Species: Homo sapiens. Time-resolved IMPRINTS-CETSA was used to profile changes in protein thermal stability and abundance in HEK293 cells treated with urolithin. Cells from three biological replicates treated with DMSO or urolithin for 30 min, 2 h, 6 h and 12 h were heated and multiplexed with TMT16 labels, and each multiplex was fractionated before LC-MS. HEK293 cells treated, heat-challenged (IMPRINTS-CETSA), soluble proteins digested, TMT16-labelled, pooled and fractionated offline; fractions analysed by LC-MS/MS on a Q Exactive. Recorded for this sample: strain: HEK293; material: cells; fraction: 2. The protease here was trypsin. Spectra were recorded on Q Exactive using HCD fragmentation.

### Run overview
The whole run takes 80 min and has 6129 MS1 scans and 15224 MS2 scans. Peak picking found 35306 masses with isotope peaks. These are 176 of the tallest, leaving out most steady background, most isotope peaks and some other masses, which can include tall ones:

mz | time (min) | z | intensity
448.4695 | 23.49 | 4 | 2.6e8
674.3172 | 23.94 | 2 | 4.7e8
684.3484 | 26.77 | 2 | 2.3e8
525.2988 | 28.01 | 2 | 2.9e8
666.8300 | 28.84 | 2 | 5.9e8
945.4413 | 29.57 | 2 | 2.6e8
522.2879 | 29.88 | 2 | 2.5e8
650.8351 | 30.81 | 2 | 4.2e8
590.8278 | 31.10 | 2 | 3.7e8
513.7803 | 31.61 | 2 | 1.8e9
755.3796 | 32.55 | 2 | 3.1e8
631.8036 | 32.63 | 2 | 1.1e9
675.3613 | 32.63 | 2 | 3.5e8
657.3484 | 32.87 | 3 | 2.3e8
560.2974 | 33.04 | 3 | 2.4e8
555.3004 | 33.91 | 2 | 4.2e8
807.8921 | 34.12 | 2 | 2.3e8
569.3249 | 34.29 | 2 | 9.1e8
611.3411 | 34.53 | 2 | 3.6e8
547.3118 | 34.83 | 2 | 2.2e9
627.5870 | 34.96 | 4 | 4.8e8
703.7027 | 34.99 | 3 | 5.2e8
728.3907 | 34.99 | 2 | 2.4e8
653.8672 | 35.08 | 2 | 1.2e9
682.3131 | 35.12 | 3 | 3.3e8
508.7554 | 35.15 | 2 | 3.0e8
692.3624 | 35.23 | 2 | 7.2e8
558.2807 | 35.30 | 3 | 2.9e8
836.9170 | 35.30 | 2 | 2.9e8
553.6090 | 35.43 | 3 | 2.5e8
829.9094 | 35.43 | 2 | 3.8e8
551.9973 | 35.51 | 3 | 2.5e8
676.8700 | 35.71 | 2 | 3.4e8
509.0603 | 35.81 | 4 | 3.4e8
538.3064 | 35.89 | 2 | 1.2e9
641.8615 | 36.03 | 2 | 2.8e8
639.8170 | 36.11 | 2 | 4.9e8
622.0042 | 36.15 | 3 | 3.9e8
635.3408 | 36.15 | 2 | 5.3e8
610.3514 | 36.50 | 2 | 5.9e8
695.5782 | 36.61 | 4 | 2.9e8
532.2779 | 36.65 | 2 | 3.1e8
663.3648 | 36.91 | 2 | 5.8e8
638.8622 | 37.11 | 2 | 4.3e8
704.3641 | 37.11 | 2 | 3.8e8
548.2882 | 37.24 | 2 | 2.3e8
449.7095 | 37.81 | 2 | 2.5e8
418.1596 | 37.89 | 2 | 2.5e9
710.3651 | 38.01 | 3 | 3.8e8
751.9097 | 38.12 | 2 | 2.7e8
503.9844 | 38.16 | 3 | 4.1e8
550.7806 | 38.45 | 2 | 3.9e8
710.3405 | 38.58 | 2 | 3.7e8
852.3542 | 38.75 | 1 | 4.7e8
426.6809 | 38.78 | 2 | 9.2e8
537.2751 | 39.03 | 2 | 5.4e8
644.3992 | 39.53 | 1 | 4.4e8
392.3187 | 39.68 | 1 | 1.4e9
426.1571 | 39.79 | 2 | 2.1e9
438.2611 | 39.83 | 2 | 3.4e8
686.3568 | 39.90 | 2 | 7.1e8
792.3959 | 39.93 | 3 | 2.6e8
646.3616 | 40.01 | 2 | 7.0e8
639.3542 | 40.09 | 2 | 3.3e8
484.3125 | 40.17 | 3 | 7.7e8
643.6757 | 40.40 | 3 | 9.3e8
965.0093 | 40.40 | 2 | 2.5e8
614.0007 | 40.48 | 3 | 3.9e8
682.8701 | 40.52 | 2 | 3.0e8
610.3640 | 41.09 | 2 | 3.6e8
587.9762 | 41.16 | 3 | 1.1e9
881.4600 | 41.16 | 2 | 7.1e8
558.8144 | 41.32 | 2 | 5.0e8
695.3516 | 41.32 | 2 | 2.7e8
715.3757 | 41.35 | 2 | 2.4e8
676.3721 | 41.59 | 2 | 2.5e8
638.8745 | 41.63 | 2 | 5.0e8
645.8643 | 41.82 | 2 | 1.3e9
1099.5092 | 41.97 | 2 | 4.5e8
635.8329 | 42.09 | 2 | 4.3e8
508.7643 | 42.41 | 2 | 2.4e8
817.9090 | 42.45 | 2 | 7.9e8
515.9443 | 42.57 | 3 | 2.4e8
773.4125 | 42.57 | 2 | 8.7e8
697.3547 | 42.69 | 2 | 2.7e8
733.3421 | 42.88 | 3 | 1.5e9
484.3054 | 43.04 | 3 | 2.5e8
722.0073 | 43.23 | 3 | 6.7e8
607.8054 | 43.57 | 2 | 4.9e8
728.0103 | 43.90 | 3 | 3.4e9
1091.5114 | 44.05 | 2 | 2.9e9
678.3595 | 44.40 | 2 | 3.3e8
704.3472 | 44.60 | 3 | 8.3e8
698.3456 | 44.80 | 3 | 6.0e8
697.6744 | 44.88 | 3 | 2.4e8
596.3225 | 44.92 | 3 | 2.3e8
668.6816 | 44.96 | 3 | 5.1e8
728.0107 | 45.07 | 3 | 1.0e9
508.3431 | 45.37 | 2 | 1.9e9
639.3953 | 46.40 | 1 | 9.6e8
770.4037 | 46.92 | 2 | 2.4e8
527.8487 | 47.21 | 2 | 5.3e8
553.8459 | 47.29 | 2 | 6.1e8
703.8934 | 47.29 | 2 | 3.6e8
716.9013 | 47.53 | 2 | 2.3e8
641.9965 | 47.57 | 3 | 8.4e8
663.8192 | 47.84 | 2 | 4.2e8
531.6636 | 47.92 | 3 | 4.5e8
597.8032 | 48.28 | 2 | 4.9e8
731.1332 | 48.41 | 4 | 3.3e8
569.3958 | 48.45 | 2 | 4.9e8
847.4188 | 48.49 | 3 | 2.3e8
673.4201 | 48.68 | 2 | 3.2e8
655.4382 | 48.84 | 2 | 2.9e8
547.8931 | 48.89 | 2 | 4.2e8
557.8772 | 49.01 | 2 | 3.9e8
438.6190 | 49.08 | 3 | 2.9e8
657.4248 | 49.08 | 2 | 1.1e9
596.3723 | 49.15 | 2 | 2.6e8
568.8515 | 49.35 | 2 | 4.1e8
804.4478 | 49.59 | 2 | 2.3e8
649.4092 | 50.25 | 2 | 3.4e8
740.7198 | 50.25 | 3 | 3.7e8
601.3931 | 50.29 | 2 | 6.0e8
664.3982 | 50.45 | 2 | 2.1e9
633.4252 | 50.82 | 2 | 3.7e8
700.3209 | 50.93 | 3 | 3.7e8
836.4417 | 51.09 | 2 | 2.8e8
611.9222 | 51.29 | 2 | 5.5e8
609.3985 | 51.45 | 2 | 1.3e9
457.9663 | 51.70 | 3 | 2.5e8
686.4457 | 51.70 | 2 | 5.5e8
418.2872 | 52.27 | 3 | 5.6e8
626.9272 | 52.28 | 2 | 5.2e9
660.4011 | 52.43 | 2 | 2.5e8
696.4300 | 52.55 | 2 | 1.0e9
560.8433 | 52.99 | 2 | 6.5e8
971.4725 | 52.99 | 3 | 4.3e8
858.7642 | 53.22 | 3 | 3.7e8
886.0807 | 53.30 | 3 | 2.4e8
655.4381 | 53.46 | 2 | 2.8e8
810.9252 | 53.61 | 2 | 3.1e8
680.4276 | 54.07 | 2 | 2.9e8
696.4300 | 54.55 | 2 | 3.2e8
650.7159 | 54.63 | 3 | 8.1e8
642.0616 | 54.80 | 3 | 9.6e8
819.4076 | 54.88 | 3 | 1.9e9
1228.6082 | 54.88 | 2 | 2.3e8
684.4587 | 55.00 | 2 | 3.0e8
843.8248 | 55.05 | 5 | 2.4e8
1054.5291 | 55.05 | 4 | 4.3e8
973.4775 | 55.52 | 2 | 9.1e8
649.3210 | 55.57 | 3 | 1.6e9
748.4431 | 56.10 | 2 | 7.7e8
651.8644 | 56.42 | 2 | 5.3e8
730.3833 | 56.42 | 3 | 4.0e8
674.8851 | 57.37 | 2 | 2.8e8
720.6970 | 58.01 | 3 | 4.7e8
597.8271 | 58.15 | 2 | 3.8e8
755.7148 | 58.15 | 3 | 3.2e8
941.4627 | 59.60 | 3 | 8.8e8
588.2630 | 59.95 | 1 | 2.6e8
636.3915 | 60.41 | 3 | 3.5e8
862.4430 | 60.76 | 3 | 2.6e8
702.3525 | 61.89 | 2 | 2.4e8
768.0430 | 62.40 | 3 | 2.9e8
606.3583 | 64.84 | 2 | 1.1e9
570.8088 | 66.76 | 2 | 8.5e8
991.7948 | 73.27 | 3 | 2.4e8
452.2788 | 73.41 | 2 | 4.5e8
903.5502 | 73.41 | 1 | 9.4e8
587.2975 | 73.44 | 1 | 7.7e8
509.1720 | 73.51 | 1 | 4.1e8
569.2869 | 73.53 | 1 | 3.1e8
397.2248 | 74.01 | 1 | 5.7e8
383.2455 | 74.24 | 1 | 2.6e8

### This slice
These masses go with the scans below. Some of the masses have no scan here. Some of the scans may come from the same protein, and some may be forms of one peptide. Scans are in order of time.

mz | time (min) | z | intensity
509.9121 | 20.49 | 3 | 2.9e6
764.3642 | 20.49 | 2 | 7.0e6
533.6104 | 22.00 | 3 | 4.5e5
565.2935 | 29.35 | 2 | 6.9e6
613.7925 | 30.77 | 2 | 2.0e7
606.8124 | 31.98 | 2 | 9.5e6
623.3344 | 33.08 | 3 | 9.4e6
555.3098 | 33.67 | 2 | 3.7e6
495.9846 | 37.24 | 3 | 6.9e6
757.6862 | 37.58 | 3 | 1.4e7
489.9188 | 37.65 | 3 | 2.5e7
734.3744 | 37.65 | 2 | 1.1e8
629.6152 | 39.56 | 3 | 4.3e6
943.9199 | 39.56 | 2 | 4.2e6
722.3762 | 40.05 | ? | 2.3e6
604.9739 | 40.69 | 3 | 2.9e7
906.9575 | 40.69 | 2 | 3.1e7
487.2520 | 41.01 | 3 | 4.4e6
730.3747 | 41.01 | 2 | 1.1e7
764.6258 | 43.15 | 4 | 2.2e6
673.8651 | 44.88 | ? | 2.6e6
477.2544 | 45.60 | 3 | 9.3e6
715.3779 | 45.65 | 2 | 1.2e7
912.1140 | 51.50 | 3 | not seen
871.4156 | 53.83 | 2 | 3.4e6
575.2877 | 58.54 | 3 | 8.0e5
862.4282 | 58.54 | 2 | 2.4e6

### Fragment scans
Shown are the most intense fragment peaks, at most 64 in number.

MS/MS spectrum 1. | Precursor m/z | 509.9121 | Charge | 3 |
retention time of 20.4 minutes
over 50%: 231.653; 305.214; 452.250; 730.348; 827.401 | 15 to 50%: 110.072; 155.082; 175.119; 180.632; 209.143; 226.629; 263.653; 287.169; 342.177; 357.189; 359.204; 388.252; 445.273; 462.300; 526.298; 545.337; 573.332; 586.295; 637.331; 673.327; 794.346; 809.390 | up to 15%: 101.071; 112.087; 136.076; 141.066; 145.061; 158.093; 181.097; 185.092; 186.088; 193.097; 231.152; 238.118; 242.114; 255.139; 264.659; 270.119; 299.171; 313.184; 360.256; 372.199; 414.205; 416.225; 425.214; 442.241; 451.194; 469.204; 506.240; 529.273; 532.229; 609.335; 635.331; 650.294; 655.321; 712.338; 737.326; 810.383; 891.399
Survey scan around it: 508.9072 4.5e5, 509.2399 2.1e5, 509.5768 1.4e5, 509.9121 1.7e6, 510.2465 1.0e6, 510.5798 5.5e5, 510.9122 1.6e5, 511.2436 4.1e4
Call: (tmtpro)-M(ox)GQPGSGSM(ox)PSR (prob. 99%)
Peak annotations: imm. Q 101.071; imm. R-17 112.087; y1-17 158.093; y1 175.119; internal-PGS 242.114; intact tag 305.214; y3-17 342.177; y3 359.204; y4-64 442.241; b2-64 445.273; b1 452.250; y4 506.240; y5-64 529.273; b3-64 573.332; y6-64 586.295; a3 609.335; b3 637.331; y6 650.294; y7-64 673.327; y8-64 730.348; y7 737.326; y8 794.346; y9-64 827.401; y9 891.399

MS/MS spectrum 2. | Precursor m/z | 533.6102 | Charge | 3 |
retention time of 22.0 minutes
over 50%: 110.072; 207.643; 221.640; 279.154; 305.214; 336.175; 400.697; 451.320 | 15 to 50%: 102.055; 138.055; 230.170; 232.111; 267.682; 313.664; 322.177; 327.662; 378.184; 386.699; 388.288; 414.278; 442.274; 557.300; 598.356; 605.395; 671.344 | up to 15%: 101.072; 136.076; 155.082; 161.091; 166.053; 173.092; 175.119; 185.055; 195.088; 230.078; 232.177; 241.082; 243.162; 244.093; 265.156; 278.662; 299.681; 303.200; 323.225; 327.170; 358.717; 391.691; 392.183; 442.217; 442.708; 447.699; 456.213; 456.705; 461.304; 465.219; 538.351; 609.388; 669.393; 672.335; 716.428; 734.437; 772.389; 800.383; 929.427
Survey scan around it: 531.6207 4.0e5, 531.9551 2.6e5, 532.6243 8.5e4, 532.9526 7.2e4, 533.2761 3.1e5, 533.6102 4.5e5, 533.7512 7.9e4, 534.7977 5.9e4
Call: (tmtpro)-HDNEEAM(ox)K(tmtpro) as its M+1 isotope (prob. 99%)
Peak annotations: imm. E 102.055; imm. H 110.072; b1^2+ 221.640; internal-DN 230.078; internal-NE 244.093; y2-64^2+ 267.682; b2^2+ 279.154; y2^2+ 299.681; intact tag 305.214; b3-18^2+ 327.170; b3-17^2+ 327.662; b3^2+ 336.175; b4-18^2+ 391.691; b4-17^2+ 392.183; b4^2+ 400.697; a1 414.278; b1 442.274; y1 451.320; b5-18^2+ 456.213; b5-17^2+ 456.705; b5^2+ 465.219; b2 557.300; y2 598.356; y3-64 605.395; y3 669.393; b3 671.344; y4-64 734.437; a4 772.389; b4 800.383; b5 929.427

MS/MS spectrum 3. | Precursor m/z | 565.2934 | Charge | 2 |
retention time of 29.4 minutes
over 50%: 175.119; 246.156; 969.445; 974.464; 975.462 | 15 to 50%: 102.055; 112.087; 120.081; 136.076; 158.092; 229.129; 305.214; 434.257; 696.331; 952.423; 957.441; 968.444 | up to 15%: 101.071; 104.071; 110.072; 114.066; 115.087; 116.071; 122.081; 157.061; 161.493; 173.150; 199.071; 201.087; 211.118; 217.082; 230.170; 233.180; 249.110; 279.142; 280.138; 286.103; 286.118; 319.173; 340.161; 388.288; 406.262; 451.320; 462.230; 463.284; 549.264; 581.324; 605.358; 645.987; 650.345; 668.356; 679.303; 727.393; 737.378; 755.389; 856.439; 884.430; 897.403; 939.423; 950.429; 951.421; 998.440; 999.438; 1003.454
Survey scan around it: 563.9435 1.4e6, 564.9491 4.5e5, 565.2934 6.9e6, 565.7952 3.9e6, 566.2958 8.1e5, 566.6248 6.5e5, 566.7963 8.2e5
Call: (tmtpro)-EFSSEAR (prob. 99%)
Peak annotations: imm. E 102.055; imm. R-17 112.087; imm. F 120.081; y1-17 158.092; y1 175.119; internal-SE-18 199.071; internal-EA 201.087; internal-SE 217.082; y2-17 229.129; y2 246.156; intact tag 305.214; a1 406.262; b1 434.257; y4 462.230; y5 549.264; b2 581.324; b3-18 650.345; b3 668.356; y6-17 679.303; y6 696.331; a4 727.393; b4-18 737.378; b4 755.389; a5 856.439; b5 884.430

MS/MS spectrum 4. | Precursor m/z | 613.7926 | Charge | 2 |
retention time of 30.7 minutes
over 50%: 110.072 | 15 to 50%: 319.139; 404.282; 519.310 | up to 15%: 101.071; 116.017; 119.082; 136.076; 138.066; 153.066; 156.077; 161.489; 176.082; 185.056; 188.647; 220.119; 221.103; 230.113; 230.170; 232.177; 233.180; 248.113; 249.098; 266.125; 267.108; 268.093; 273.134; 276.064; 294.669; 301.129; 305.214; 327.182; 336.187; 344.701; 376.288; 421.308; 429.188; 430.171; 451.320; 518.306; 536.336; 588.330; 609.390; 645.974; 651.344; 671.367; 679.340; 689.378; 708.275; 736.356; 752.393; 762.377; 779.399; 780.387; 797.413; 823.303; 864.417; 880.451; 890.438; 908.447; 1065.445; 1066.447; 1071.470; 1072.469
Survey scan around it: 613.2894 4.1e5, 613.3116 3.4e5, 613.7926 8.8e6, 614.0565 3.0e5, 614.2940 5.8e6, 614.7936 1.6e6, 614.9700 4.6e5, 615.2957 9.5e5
Call: (tmtpro)-VDC(cam)TQHY (prob. 95%)
Peak annotations: imm. Q 101.071; imm. H 110.072; imm. Y 136.076; internal-TQ 230.113; internal-QH 266.125; internal-DC(cam) 276.064; y2-18 301.129; intact tag 305.214; y2 319.139; a1 376.288; b1 404.282; y3-18 429.188; y3-17 430.171; b2 519.310; a3 651.344; b3 679.340; y5 708.275; a4 752.393; b4-18 762.377; b4 780.387; y6 823.303; a5 880.451; b5-18 890.438; b5 908.447

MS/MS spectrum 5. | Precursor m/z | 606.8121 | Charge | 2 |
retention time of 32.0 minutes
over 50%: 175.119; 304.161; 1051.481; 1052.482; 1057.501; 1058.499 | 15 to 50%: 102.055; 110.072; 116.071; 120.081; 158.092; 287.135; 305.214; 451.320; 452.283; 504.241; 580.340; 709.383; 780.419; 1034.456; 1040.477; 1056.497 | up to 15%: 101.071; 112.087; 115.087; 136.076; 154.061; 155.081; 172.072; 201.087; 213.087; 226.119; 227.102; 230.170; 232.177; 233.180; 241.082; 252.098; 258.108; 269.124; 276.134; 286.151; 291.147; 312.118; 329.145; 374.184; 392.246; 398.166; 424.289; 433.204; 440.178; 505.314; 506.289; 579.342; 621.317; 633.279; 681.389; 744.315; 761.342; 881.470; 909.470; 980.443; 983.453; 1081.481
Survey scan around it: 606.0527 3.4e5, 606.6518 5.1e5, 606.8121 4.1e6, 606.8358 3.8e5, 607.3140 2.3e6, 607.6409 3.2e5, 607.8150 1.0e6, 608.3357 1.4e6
Call: (tmtpro)-FQEAEER (prob. 99%)
Peak annotations: imm. Q 101.071; imm. E 102.055; imm. R-17 112.087; imm. F 120.081; y1-17 158.092; y1 175.119; y2-18 286.151; y2-17 287.135; y2 304.161; intact tag 305.214; internal-QEA 329.145; a1 424.289; y3 433.204; b1 452.283; y4 504.241; b2 580.340; y5 633.279; a3 681.389; b3 709.383; y6-17 744.315; y6 761.342; b4 780.419; a5 881.470; b5 909.470

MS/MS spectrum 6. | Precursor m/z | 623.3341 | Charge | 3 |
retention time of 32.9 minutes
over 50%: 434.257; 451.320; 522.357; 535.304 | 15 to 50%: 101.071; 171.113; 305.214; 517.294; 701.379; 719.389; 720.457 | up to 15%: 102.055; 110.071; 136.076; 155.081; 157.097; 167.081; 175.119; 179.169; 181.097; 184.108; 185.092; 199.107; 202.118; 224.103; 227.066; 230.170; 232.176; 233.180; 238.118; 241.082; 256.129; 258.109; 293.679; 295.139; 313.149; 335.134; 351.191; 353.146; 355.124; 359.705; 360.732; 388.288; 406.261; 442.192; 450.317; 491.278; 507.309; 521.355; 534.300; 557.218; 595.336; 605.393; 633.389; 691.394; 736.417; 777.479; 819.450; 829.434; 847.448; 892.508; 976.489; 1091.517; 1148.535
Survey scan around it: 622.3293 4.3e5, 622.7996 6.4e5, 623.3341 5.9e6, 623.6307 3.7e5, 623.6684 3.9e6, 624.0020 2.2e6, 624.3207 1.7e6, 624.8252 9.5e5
Call: (tmtpro)-ETPSQEN(deam)GPTAK(tmtpro) (prob. 99%)
Peak annotations: imm. Q 101.071; imm. E 102.055; internal-GP 155.081; internal-PS-28 157.097; internal-PS-18 167.081; internal-TP-28 171.113; internal-TP-18 181.097; internal-PS 185.092; internal-TP 199.107; internal-GPT-18 238.118; internal-GPT 256.129; internal-QE 258.109; internal-PSQ-18 295.139; intact tag 305.214; internal-PSQ 313.149; y4^2+ 360.732; a1 406.261; b1 434.257; internal-PSQE 442.192; y1 451.320; a2 507.309; b2-18 517.294; y2 522.357; b2 535.304; internal-PSQEN(deam) 557.218; y3-18 605.393; a4 691.394; b4-18 701.379; b4 719.389; y4 720.457; y5 777.479; a5 819.450; b5-18 829.434; b5 847.448; y6 892.508; b6 976.489; b7 1091.517; b8 1148.535

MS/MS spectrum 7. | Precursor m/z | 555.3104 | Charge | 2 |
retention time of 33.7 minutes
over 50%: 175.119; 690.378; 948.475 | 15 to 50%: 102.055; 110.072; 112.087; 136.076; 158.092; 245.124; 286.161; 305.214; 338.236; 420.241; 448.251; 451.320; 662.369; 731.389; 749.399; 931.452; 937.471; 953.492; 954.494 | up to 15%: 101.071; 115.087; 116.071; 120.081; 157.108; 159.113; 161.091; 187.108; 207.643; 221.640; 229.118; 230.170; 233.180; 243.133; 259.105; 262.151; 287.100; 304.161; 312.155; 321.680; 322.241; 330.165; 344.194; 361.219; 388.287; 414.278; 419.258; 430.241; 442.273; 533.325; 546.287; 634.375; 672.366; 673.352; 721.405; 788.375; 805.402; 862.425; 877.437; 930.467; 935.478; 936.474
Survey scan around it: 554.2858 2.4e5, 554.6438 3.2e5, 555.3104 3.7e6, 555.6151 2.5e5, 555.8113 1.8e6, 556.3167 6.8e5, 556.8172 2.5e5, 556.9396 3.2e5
Call: (tmtpro)-DLESVSR (prob. 99%)
Peak annotations: imm. E 102.055; imm. R-17 112.087; y1-18 157.108; y1-17 158.092; internal-SV-28 159.113; y1 175.119; internal-SV 187.108; internal-LE 243.133; y2-17 245.124; y2 262.151; intact tag 305.214; internal-LES-18 312.155; internal-LES 330.165; y3-17 344.194; y3 361.219; b1 420.241; y4-18 430.241; y4 448.251; b2 533.325; a3 634.375; b3 662.369; y6-18 672.366; y6-17 673.352; y6 690.378; a4 721.405; b4-18 731.389; b4 749.399

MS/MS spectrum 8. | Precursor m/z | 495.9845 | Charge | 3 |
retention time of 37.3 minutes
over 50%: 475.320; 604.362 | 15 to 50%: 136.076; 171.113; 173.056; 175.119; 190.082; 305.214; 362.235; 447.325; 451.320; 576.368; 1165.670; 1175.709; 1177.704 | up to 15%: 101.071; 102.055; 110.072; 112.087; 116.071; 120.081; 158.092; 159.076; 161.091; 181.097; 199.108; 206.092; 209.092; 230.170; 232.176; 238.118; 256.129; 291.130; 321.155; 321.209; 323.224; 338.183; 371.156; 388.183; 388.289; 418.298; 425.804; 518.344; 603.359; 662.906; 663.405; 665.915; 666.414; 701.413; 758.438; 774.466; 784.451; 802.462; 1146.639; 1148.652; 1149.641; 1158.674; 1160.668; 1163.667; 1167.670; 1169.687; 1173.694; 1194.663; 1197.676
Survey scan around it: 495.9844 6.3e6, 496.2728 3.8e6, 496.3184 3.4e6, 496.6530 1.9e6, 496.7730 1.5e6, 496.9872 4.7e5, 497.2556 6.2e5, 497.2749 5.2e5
Call: (tmtpro)-LK(tmtpro)QGLYR (prob. 90%)
Peak annotations: imm. Q 101.071; imm. R-17 112.087; imm. Y 136.076; y1-17 158.092; y1 175.119; intact tag 305.214; y2-17 321.155; y2 338.183; b1 418.298; b2^2+ 425.804; b4^2+ 518.344

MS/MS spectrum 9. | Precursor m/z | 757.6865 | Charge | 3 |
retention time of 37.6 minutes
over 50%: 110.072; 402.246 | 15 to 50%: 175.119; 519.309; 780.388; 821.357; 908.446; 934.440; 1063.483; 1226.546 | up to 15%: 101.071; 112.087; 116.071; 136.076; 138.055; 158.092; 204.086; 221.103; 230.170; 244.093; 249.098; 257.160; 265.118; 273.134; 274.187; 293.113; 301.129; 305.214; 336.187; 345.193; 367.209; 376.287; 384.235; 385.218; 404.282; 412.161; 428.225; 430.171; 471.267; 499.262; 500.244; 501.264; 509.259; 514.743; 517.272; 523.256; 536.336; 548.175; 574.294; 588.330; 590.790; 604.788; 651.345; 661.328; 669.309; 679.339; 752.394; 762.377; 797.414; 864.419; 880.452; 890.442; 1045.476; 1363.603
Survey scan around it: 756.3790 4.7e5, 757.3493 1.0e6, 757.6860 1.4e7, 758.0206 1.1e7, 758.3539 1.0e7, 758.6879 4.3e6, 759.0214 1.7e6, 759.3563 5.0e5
Relative to scan 4, this peptide measures about 1044.47 Da heavier. The peaks in common include scan 4's b1, b2, b3, b4 and b5. Shifted by that mass: scan 4's y2 to 1363.603 (y11 here).
Call: (tmtpro)-VDC(cam)TQHYELC(cam)SGN(deam)QVR (prob. 99%)
Peak annotations: imm. Q 101.071; imm. H 110.072; imm. R-17 112.087; imm. Y 136.076; y1-17 158.092; y1 175.119; internal-N(deam)Q 244.093; y2-17 257.160; internal-YE-28 265.118; internal-HY-28 273.134; y2 274.187; internal-YE 293.113; internal-HY 301.129; intact tag 305.214; a1 376.287; y3-18 384.235; y3-17 385.218; y3 402.246; b1 404.282; internal-HYE-18 412.161; internal-HYE 430.171; y4-18 499.262; y4-17 500.244; b6-17^2+ 514.743; y4 517.272; b2 519.309; b6^2+ 523.256; y5 574.294; b7^2+ 604.788; a3 651.345; y6 661.328; b8^2+ 669.309; b3 679.339; a4 752.394; b4-18 762.377; b4 780.388; y7 821.357; a5 880.452; b5-18 890.442; b5 908.446; y8 934.440; y9-18 1045.476; y9 1063.483; y10 1226.546; y11 1363.603

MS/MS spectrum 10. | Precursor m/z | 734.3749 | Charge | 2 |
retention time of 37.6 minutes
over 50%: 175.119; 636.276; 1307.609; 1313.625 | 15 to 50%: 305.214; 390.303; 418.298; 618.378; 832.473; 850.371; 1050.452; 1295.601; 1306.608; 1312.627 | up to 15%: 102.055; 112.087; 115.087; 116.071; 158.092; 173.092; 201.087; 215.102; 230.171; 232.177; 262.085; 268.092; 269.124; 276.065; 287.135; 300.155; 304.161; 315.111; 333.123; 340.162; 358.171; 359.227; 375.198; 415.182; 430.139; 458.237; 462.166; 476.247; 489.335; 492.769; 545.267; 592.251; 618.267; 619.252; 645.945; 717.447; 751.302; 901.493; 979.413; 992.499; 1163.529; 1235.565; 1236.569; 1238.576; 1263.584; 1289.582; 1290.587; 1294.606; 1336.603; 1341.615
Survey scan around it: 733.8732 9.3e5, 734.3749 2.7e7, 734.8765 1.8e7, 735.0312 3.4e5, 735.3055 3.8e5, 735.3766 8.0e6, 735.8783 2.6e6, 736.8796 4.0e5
Call: (tmtpro)-IAEVDC(cam)TAER (prob. 99%)
Peak annotations: imm. E 102.055; imm. R-17 112.087; y1-17 158.092; internal-TA 173.092; y1 175.119; internal-AE 201.087; internal-VD 215.102; internal-C(cam)T 262.085; internal-DC(cam) 276.065; y2-17 287.135; internal-AEV 300.155; y2 304.161; intact tag 305.214; internal-C(cam)TA-18 315.111; internal-C(cam)TA 333.123; y3-17 358.171; y3 375.198; a1 390.303; internal-AEVD 415.182; b1 418.298; y4-18 458.237; internal-C(cam)TAE 462.166; y4 476.247; b2 489.335; y5-18 618.267; b3 618.378; y5-17 619.252; y5 636.276; b4 717.447; y6 751.302; b5 832.473; y7 850.371; y8 979.413; b6 992.499; y9 1050.452

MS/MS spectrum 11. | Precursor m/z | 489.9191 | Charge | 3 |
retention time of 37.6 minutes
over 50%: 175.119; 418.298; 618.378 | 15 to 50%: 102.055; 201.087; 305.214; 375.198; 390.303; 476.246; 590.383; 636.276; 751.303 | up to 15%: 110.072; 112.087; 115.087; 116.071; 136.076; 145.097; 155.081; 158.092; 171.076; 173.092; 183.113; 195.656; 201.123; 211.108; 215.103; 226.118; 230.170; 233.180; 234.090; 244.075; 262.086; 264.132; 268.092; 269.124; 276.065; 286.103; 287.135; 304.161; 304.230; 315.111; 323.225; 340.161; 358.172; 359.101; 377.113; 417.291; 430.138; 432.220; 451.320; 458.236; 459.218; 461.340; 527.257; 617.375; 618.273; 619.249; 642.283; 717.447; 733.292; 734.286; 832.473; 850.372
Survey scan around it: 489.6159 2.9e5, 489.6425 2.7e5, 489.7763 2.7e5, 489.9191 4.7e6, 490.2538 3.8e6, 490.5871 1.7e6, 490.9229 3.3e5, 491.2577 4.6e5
The same neutral mass as scan 10, at another charge and at about the same time. Shared peaks include that scan's b5, y1, y2, y3, y4, y5, y6 and y7.
Call: (tmtpro)-IAEVDC(cam)TAER (prob. 99%)
Peak annotations: imm. E 102.055; imm. R-17 112.087; internal-TA-28 145.097; internal-TA-18 155.081; y1-17 158.092; internal-TA 173.092; y1 175.119; internal-AE 201.087; internal-VD 215.103; internal-C(cam)T-28 234.090; internal-C(cam)T-18 244.075; internal-C(cam)T 262.086; internal-DC(cam) 276.065; y2-17 287.135; y2 304.161; intact tag 305.214; y3-17 358.172; internal-DC(cam)T-18 359.101; y3 375.198; internal-DC(cam)T 377.113; a1 390.303; b1 418.298; y4-18 458.236; y4-17 459.218; a2 461.340; y4 476.246; a3 590.383; b3 618.378; y5-17 619.249; y5 636.276; b4 717.447; y6-18 733.292; y6 751.303; b5 832.473; y7 850.372

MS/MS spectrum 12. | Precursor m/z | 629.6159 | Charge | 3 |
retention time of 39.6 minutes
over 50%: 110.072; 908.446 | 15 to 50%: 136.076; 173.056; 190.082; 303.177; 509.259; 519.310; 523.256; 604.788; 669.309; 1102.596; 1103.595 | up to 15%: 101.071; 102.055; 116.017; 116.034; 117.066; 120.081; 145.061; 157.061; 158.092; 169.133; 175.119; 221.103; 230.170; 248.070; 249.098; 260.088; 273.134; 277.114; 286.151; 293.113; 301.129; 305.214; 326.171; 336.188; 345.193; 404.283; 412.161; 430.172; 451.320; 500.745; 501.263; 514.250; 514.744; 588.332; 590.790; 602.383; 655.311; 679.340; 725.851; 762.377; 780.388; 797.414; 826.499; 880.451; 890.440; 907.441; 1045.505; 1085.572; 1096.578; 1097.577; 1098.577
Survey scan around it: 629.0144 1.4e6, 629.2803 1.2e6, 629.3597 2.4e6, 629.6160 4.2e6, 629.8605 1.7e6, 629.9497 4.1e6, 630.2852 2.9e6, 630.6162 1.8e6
Relative to scan 4, the neutral mass is about 660.26 Da heavier. Shared peaks include that scan's b1, b2, b3, b4 and b5.
Call: (tmtpro)-VDC(cam)TQHYELC(cam)SGN (prob. 99%)
Peak annotations: imm. Q 101.071; imm. E 102.055; imm. H 110.072; y1-17 116.034; internal-SG-28 117.066; imm. Y 136.076; internal-SG 145.061; y2-17 173.056; y2 190.082; internal-C(cam)S 248.070; y3-17 260.088; internal-HY-28 273.134; y3 277.114; internal-YE 293.113; internal-HY 301.129; intact tag 305.214; b1 404.283; internal-HYE-18 412.161; internal-HYE 430.172; b6-18^2+ 514.250; b6-17^2+ 514.744; b2 519.310; b6^2+ 523.256; b7^2+ 604.788; b8^2+ 669.309; b3 679.340; b9^2+ 725.851; b4-18 762.377; b4 780.388; a5 880.451; b5-18 890.440; b5 908.446; b6 1045.505

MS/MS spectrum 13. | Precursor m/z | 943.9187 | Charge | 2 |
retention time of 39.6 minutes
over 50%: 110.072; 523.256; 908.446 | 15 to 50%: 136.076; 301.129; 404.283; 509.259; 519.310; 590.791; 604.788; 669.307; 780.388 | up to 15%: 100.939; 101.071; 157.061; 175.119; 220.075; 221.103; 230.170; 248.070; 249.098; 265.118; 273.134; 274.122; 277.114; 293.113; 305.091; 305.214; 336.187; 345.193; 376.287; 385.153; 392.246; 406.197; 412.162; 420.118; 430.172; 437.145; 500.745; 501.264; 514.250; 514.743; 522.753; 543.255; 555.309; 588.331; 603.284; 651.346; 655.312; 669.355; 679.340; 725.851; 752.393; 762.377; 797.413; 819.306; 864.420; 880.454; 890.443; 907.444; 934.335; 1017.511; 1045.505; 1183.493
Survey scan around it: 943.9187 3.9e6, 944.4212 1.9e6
The same neutral mass as scan 12, at another charge and at about the same time. The peaks in common include that scan's b4, b5, b6, b6^2+, b7^2+, b8^2+, b9^2+ and y3.
Call: (tmtpro)-VDC(cam)TQHYELC(cam)SGN (prob. 99%)
Peak annotations: imm. Q 101.071; imm. H 110.072; imm. Y 136.076; internal-C(cam)S-28 220.075; internal-C(cam)S 248.070; internal-YE-28 265.118; internal-HY-28 273.134; internal-LC(cam) 274.122; y3 277.114; internal-YE 293.113; internal-HY 301.129; internal-C(cam)SG 305.091; intact tag 305.214; a1 376.287; b1 404.283; internal-YEL 406.197; internal-HYE-18 412.162; y4-17 420.118; internal-HYE 430.172; y4 437.145; b6-18^2+ 514.250; b6-17^2+ 514.743; b2 519.310; b6^2+ 523.256; internal-HYEL 543.255; b7^2+ 604.788; a3 651.346; b8^2+ 669.307; b3 679.340; b9^2+ 725.851; a4 752.393; b4-18 762.377; b4 780.388; a5 880.454; b5-18 890.443; b5 908.446; a6 1017.511; b6 1045.505

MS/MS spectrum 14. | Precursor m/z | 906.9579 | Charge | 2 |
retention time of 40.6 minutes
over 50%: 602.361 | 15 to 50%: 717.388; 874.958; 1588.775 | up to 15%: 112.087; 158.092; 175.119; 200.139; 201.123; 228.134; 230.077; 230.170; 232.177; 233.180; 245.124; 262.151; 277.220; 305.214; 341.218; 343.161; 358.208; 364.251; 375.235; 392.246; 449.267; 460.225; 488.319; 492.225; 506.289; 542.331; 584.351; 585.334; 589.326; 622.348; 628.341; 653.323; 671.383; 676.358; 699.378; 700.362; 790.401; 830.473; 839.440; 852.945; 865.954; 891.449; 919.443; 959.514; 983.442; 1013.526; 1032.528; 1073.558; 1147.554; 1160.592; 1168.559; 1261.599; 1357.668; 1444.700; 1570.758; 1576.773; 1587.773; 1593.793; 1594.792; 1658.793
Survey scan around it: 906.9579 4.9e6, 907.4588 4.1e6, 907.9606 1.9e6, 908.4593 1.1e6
Call: (tmtpro)-SGGM(ox)SNELN(deam)NIISR (prob. 99%)
Peak annotations: imm. R-17 112.087; y1-17 158.092; y1 175.119; internal-NI-28 200.139; internal-IS 201.123; internal-NI 228.134; internal-N(deam)N 230.077; y2-17 245.124; y2 262.151; intact tag 305.214; internal-NII 341.218; internal-LN(deam)N 343.161; y3-17 358.208; a1 364.251; y3 375.235; b1 392.246; b2 449.267; y4 488.319; b3 506.289; y5-18 584.351; y5-17 585.334; b4-64 589.326; y5 602.361; b4 653.323; b5-64 676.358; y6-18 699.378; y6-17 700.362; y6 717.388; b6-64 790.401; y7 830.473; precursor-64^2+ 874.958; b7-64 919.443; y8 959.514; b7 983.442; b8-64 1032.528; y9 1073.558; b9-64 1147.554; y10 1160.592; b10-64 1261.599; y13-64 1357.668

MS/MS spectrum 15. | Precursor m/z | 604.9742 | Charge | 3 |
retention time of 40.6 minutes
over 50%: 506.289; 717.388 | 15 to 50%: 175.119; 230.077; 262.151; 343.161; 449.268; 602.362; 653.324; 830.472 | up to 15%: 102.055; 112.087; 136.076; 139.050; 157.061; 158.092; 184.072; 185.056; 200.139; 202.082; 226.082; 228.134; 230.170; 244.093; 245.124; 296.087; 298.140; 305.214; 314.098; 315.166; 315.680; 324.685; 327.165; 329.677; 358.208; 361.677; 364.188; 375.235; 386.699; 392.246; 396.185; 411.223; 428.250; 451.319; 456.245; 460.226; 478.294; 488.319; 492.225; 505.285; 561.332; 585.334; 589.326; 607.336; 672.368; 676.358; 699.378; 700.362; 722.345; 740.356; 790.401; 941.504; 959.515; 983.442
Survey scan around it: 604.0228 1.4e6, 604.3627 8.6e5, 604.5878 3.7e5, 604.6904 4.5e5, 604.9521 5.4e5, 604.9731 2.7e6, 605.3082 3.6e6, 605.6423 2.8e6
Same neutral mass as scan 14, at another charge and at about the same time. Recurring here: that scan's y1, y2, y3, y4, y5, y6, y7 and y8.
Call: (tmtpro)-SGGM(ox)SNELN(deam)NIISR (prob. 99%)
Peak annotations: imm. E 102.055; imm. R-17 112.087; y1-17 158.092; y1 175.119; internal-SN-18 184.072; internal-NI-28 200.139; internal-SN 202.082; internal-NE-18 226.082; internal-NI 228.134; internal-N(deam)N 230.077; internal-NE 244.093; y2-17 245.124; y2 262.151; intact tag 305.214; internal-LN(deam)N 343.161; y3-17 358.208; y3 375.235; b1 392.246; internal-NIIS 428.250; b2 449.268; internal-LN(deam)NI 456.245; a3 478.294; y4 488.319; b3 506.289; y5-17 585.334; b4-64 589.326; y5 602.362; b4 653.324; b5-64 676.358; y6-18 699.378; y6-17 700.362; y6 717.388; b5-18 722.345; b5 740.356; b6-64 790.401; y7 830.472; y8-18 941.504; y8 959.515; b7 983.442

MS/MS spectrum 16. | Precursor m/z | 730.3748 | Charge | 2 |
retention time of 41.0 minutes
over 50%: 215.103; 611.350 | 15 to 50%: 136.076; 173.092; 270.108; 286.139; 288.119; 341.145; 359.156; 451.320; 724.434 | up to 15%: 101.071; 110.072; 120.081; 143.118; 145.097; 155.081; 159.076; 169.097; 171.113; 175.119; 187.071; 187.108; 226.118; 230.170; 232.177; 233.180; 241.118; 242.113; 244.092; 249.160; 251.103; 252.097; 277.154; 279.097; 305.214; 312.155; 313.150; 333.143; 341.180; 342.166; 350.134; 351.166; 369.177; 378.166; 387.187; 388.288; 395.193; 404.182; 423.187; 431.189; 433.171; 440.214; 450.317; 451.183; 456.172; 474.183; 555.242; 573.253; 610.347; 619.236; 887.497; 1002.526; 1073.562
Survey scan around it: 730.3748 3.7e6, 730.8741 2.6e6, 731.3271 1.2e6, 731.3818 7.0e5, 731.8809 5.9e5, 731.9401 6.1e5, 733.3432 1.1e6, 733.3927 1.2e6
Call: VDATADYIC(cam)K(tmtpro) (prob. 99%)
Peak annotations: imm. Y 136.076; internal-AT-28 145.097; internal-AT-18 155.081; internal-DA-28 159.076; internal-AT 173.092; internal-DA 187.071; a2 187.108; b2 215.103; internal-YI-28 249.160; internal-DY-28 251.103; internal-DAT-18 270.108; internal-YI 277.154; internal-DY 279.097; b3 286.139; internal-DAT 288.119; intact tag 305.214; internal-ADY 350.134; internal-DATA 359.156; b4-18 369.177; b4 387.187; b5-18 440.214; internal-TADY 451.183; y1 451.320; b6-18 555.242; b6 573.253; y2 611.350; y3 724.434; y4 887.497; y5 1002.526; y6 1073.562

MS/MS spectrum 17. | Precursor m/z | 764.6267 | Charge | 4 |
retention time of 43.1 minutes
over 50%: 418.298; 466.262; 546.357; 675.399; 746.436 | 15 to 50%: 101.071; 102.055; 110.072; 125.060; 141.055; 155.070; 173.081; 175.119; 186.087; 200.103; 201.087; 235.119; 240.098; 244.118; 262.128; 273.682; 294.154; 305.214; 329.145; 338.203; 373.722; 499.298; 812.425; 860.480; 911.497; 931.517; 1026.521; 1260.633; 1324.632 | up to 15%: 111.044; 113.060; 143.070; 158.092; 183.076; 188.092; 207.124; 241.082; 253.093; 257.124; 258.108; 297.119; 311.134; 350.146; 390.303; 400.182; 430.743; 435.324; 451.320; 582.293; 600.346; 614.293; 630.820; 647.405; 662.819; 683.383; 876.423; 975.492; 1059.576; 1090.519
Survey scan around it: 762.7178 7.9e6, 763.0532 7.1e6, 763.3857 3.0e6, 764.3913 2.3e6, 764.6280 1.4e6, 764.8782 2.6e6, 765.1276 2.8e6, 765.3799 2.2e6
Call: (tmtpro)-LQEANAQLAEQAC(cam)PHDVEM(ox)TPVQR (prob. 99%)
Peak annotations: imm. Q 101.071; imm. E 102.055; imm. H 110.072; y1-17 158.092; y1 175.119; internal-EA-18 183.076; internal-AN 186.087; internal-AQ 200.103; internal-EA 201.087; internal-PH-28 207.124; internal-PH 235.119; internal-QE-18 240.098; internal-HD 253.093; internal-ANA 257.124; internal-QE 258.108; intact tag 305.214; internal-QEA-18 311.134; internal-QEA 329.145; internal-PHD 350.146; a1 390.303; internal-AEQA 400.182; b1 418.298; y4 499.298; b2 546.357; y10-64^2+ 582.293; y5 600.346; y10^2+ 614.293; y11-64^2+ 630.820; a3 647.405; y11^2+ 662.819; b3 675.399; y6-64 683.383; b4 746.436; y7-64 812.425; b5 860.480; y7 876.423; y8-64 911.497; b6 931.517; y8 975.492; y9-64 1026.521; b7 1059.576; y9 1090.519; y11-64 1260.633; y11 1324.632

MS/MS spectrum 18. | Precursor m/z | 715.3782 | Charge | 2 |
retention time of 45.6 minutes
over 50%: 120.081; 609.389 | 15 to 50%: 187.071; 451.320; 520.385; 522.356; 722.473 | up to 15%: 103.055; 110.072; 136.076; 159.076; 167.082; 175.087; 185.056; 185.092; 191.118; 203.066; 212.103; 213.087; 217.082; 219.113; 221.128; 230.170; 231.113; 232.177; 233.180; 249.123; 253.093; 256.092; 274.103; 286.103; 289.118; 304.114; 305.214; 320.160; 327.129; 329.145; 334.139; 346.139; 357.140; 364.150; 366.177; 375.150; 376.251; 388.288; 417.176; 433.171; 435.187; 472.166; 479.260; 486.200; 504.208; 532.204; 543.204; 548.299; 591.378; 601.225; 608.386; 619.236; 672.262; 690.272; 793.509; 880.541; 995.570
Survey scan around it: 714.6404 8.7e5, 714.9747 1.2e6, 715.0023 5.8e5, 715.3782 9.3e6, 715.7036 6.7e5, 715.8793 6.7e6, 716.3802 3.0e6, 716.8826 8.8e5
Call: DAFTDSAISAK(tmtpro) (prob. 99%)
Peak annotations: imm. F 120.081; a2 159.076; internal-DS-18 185.056; b2 187.071; internal-AF-28 191.118; internal-DS 203.066; internal-TD 217.082; internal-AF 219.113; internal-FT-28 221.128; internal-FT-18 231.113; internal-FT 249.123; internal-DSA-18 256.092; internal-DSA 274.103; internal-TDS-18 286.103; internal-TDS 304.114; intact tag 305.214; internal-AFT 320.160; b3 334.139; internal-FTD-18 346.139; internal-FTD 364.150; internal-TDSA 375.150; b4-18 417.176; b4 435.187; y1 451.320; y2 522.356; b5-18 532.204; y3-18 591.378; y3 609.389; b6-18 619.236; b7-18 690.272; y4 722.473; y5 793.509; y6 880.541; y7 995.570

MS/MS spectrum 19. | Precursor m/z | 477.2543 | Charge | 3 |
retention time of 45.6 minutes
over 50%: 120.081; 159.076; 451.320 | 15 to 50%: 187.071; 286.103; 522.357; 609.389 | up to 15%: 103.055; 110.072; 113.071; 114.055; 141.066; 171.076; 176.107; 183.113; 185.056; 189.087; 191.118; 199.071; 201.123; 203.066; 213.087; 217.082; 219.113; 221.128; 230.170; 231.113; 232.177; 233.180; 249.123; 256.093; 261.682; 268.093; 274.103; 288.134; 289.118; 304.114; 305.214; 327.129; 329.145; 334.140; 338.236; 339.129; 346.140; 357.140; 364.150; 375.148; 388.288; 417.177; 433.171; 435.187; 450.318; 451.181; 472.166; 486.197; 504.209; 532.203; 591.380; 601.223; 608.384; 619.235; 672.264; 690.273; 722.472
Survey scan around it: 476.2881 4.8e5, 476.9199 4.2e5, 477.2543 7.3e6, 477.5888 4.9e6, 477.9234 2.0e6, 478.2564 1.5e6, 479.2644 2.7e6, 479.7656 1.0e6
The same neutral mass as scan 18, at another charge and at about the same time. The peaks in common include scan 18's b2, b3, b4, y1, y2, y3 and y4.
Call: DAFTDSAISAK(tmtpro) (prob. 99%)
Peak annotations: imm. F 120.081; a2 159.076; internal-IS-18 183.113; internal-DS-18 185.056; b2 187.071; internal-TD-28 189.087; internal-AF-28 191.118; internal-TD-18 199.071; internal-IS 201.123; internal-DS 203.066; internal-TD 217.082; internal-AF 219.113; internal-FT-28 221.128; internal-FT-18 231.113; internal-FT 249.123; internal-DSA-18 256.093; y2^2+ 261.682; internal-DSA 274.103; internal-TDS-18 286.103; internal-TDS 304.114; intact tag 305.214; b3 334.140; internal-FTD-18 346.140; internal-FTD 364.150; internal-TDSA 375.148; b4-18 417.177; b4 435.187; internal-FTDS 451.181; y1 451.320; y2 522.357; b5-18 532.203; y3-18 591.380; y3 609.389; b6-18 619.235; b7-18 690.273; y4 722.472

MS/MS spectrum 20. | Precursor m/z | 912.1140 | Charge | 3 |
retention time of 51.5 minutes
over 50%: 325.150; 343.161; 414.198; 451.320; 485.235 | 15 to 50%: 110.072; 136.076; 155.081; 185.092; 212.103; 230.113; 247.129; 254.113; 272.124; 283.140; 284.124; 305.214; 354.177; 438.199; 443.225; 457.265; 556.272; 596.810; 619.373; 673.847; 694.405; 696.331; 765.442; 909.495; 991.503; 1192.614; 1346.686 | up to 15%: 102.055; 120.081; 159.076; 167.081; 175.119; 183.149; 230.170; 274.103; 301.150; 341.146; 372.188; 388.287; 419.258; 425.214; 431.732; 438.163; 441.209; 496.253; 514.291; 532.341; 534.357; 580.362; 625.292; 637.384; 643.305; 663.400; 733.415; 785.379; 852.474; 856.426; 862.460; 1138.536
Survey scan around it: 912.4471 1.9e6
Call: (tmtpro)-NLSNEEM(ox)IQAADELEEM(ox)K(tmtpro) (prob. 90%)
Peak annotations: imm. E 102.055; intact tag 305.214; b1 419.258; y1 451.320; b2 532.341; y2-64 534.357; b3 619.373; y3-64 663.400; b4 733.415; b5 862.460; b6 991.503; b7 1138.536

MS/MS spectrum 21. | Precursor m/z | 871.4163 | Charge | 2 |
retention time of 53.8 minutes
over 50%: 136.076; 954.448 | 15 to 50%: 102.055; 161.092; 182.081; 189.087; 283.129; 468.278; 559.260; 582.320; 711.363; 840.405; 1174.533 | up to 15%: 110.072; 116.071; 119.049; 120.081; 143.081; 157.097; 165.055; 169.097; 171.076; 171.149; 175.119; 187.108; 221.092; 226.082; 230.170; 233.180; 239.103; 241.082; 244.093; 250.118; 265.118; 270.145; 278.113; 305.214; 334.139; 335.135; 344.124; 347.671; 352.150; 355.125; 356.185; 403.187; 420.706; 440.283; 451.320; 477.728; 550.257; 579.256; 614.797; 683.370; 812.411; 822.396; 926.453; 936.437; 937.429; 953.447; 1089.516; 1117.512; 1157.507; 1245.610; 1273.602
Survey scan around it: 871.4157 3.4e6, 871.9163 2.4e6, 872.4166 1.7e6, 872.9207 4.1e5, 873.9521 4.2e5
Call: (tmtpro)-YNEENYGVVSTY (prob. 99%)
Peak annotations: imm. E 102.055; imm. Y 136.076; internal-GV 157.097; internal-ST-28 161.092; internal-VS-18 169.097; internal-ST-18 171.076; y1 182.081; internal-VS 187.108; internal-ST 189.087; internal-YG 221.092; internal-NE-18 226.082; internal-NE 244.093; internal-NY-28 250.118; y2-18 265.118; internal-NY 278.113; y2 283.129; intact tag 305.214; internal-NYG 335.135; y3-18 352.150; a1 440.283; b1 468.278; b2 582.320; a3 683.370; b3 711.363; a4 812.411; b4-18 822.396; b4 840.405; a5 926.453; b5-18 936.437; b5-17 937.429; b5 954.448; a6 1089.516; b6 1117.512; b7-17 1157.507; b7 1174.533; a8 1245.610; b8 1273.602

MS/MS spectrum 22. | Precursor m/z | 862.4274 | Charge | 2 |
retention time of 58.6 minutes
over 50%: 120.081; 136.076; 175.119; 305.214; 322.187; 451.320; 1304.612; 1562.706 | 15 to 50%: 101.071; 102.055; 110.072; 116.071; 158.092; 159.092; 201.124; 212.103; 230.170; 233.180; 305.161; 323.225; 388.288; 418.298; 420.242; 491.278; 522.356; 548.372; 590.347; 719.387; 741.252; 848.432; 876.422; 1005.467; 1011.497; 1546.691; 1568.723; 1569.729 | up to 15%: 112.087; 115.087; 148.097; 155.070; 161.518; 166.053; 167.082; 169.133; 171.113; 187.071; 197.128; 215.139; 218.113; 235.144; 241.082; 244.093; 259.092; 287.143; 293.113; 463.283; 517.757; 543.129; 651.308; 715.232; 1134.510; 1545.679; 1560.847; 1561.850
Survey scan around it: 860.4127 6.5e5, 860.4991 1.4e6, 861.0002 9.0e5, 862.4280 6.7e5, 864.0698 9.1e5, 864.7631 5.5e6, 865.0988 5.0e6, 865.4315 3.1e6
Call: (tmtpro)-N(deam)AVEEYVYEFR (prob. 99%)
Peak annotations: imm. E 102.055; imm. R-17 112.087; imm. F 120.081; imm. Y 136.076; y1-17 158.092; internal-AV 171.113; y1 175.119; internal-EE-18 241.082; internal-EE 259.092; internal-EY 293.113; y2-17 305.161; intact tag 305.214; y2 322.187; b1 420.242; a2 463.283; b2 491.278; b3 590.347; b4 719.387; b5 848.432; y6 876.422; y7 1005.467; b6 1011.497; y8 1134.510; y10 1304.612

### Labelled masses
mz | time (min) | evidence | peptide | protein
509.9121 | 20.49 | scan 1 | (tmtpro)-M(ox)GQPGSGSM(ox)PSR | ATXN2
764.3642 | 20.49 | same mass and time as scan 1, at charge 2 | (tmtpro)-M(ox)GQPGSGSM(ox)PSR | ATXN2
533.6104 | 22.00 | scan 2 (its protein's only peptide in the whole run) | (tmtpro)-HDNEEAM(ox)K(tmtpro) as its M+1 isotope | PFKFB2 (rests on one peptide)
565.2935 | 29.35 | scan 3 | (tmtpro)-EFSSEAR | TRAP1
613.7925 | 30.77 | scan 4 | (tmtpro)-VDC(cam)TQHY | TXNDC5
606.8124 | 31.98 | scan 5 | (tmtpro)-FQEAEER | HSPH1
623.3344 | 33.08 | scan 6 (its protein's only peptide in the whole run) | (tmtpro)-ETPSQEN(deam)GPTAK(tmtpro) | PPM1G (rests on one peptide)
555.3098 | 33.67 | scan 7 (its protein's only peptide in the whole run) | (tmtpro)-DLESVSR | RABEP2 (rests on one peptide)
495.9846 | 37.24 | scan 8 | (tmtpro)-LK(tmtpro)QGLYR | ACLY
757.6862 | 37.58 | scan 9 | (tmtpro)-VDC(cam)TQHYELC(cam)SGN(deam)QVR | TXNDC5
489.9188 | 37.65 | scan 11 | (tmtpro)-IAEVDC(cam)TAER | TXNDC5
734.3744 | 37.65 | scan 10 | (tmtpro)-IAEVDC(cam)TAER | TXNDC5
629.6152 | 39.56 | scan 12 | (tmtpro)-VDC(cam)TQHYELC(cam)SGN | TXNDC5
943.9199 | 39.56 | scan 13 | (tmtpro)-VDC(cam)TQHYELC(cam)SGN | TXNDC5
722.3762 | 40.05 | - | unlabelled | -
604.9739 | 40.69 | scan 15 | (tmtpro)-SGGM(ox)SNELN(deam)NIISR | ACLY
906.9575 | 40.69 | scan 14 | (tmtpro)-SGGM(ox)SNELN(deam)NIISR | ACLY
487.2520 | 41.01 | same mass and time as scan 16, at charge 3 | VDATADYIC(cam)K(tmtpro) | ACLY
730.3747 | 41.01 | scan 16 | VDATADYIC(cam)K(tmtpro) | ACLY
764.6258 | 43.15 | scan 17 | (tmtpro)-LQEANAQLAEQAC(cam)PHDVEM(ox)TPVQR | LLGL1
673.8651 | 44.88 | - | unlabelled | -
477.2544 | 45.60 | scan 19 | DAFTDSAISAK(tmtpro) | ATXN2
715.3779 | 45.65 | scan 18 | DAFTDSAISAK(tmtpro) | ATXN2
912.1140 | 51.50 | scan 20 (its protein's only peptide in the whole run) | (tmtpro)-NLSNEEM(ox)IQAADELEEM(ox)K(tmtpro) | TCEAL1 (rests on one peptide)
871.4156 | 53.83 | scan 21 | (tmtpro)-YNEENYGVVSTY | ATXN2
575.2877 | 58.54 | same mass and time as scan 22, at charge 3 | (tmtpro)-N(deam)AVEEYVYEFR | HSPH1
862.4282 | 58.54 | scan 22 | (tmtpro)-N(deam)AVEEYVYEFR | HSPH1

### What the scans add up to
- Scans 1, 18, 19 and 21: 3 peptides of Ataxin-2 (ATXN2, Q99700). These scans cover residues 351-361, 404-415 and 516-527 of its 1313 residues.
- Scans 4, 9, 10, 11, 12 and 13: 4 peptides of Thioredoxin domain-containing protein 5 (TXNDC5, Q8NBS9). These scans cover residues 245-260 and 376-385 of its 432 residues.
- Scans 5 and 22: 2 peptides of Heat shock protein 105 kDa (HSPH1, Q92598). These scans cover residues 636-646 and 706-712 of its 858 residues.
- Scans 8, 14, 15 and 16: 3 peptides of ATP-citrate synthase (ACLY, P53396). These scans cover residues 221-230, 663-676 and 1079-1085 of its 1101 residues.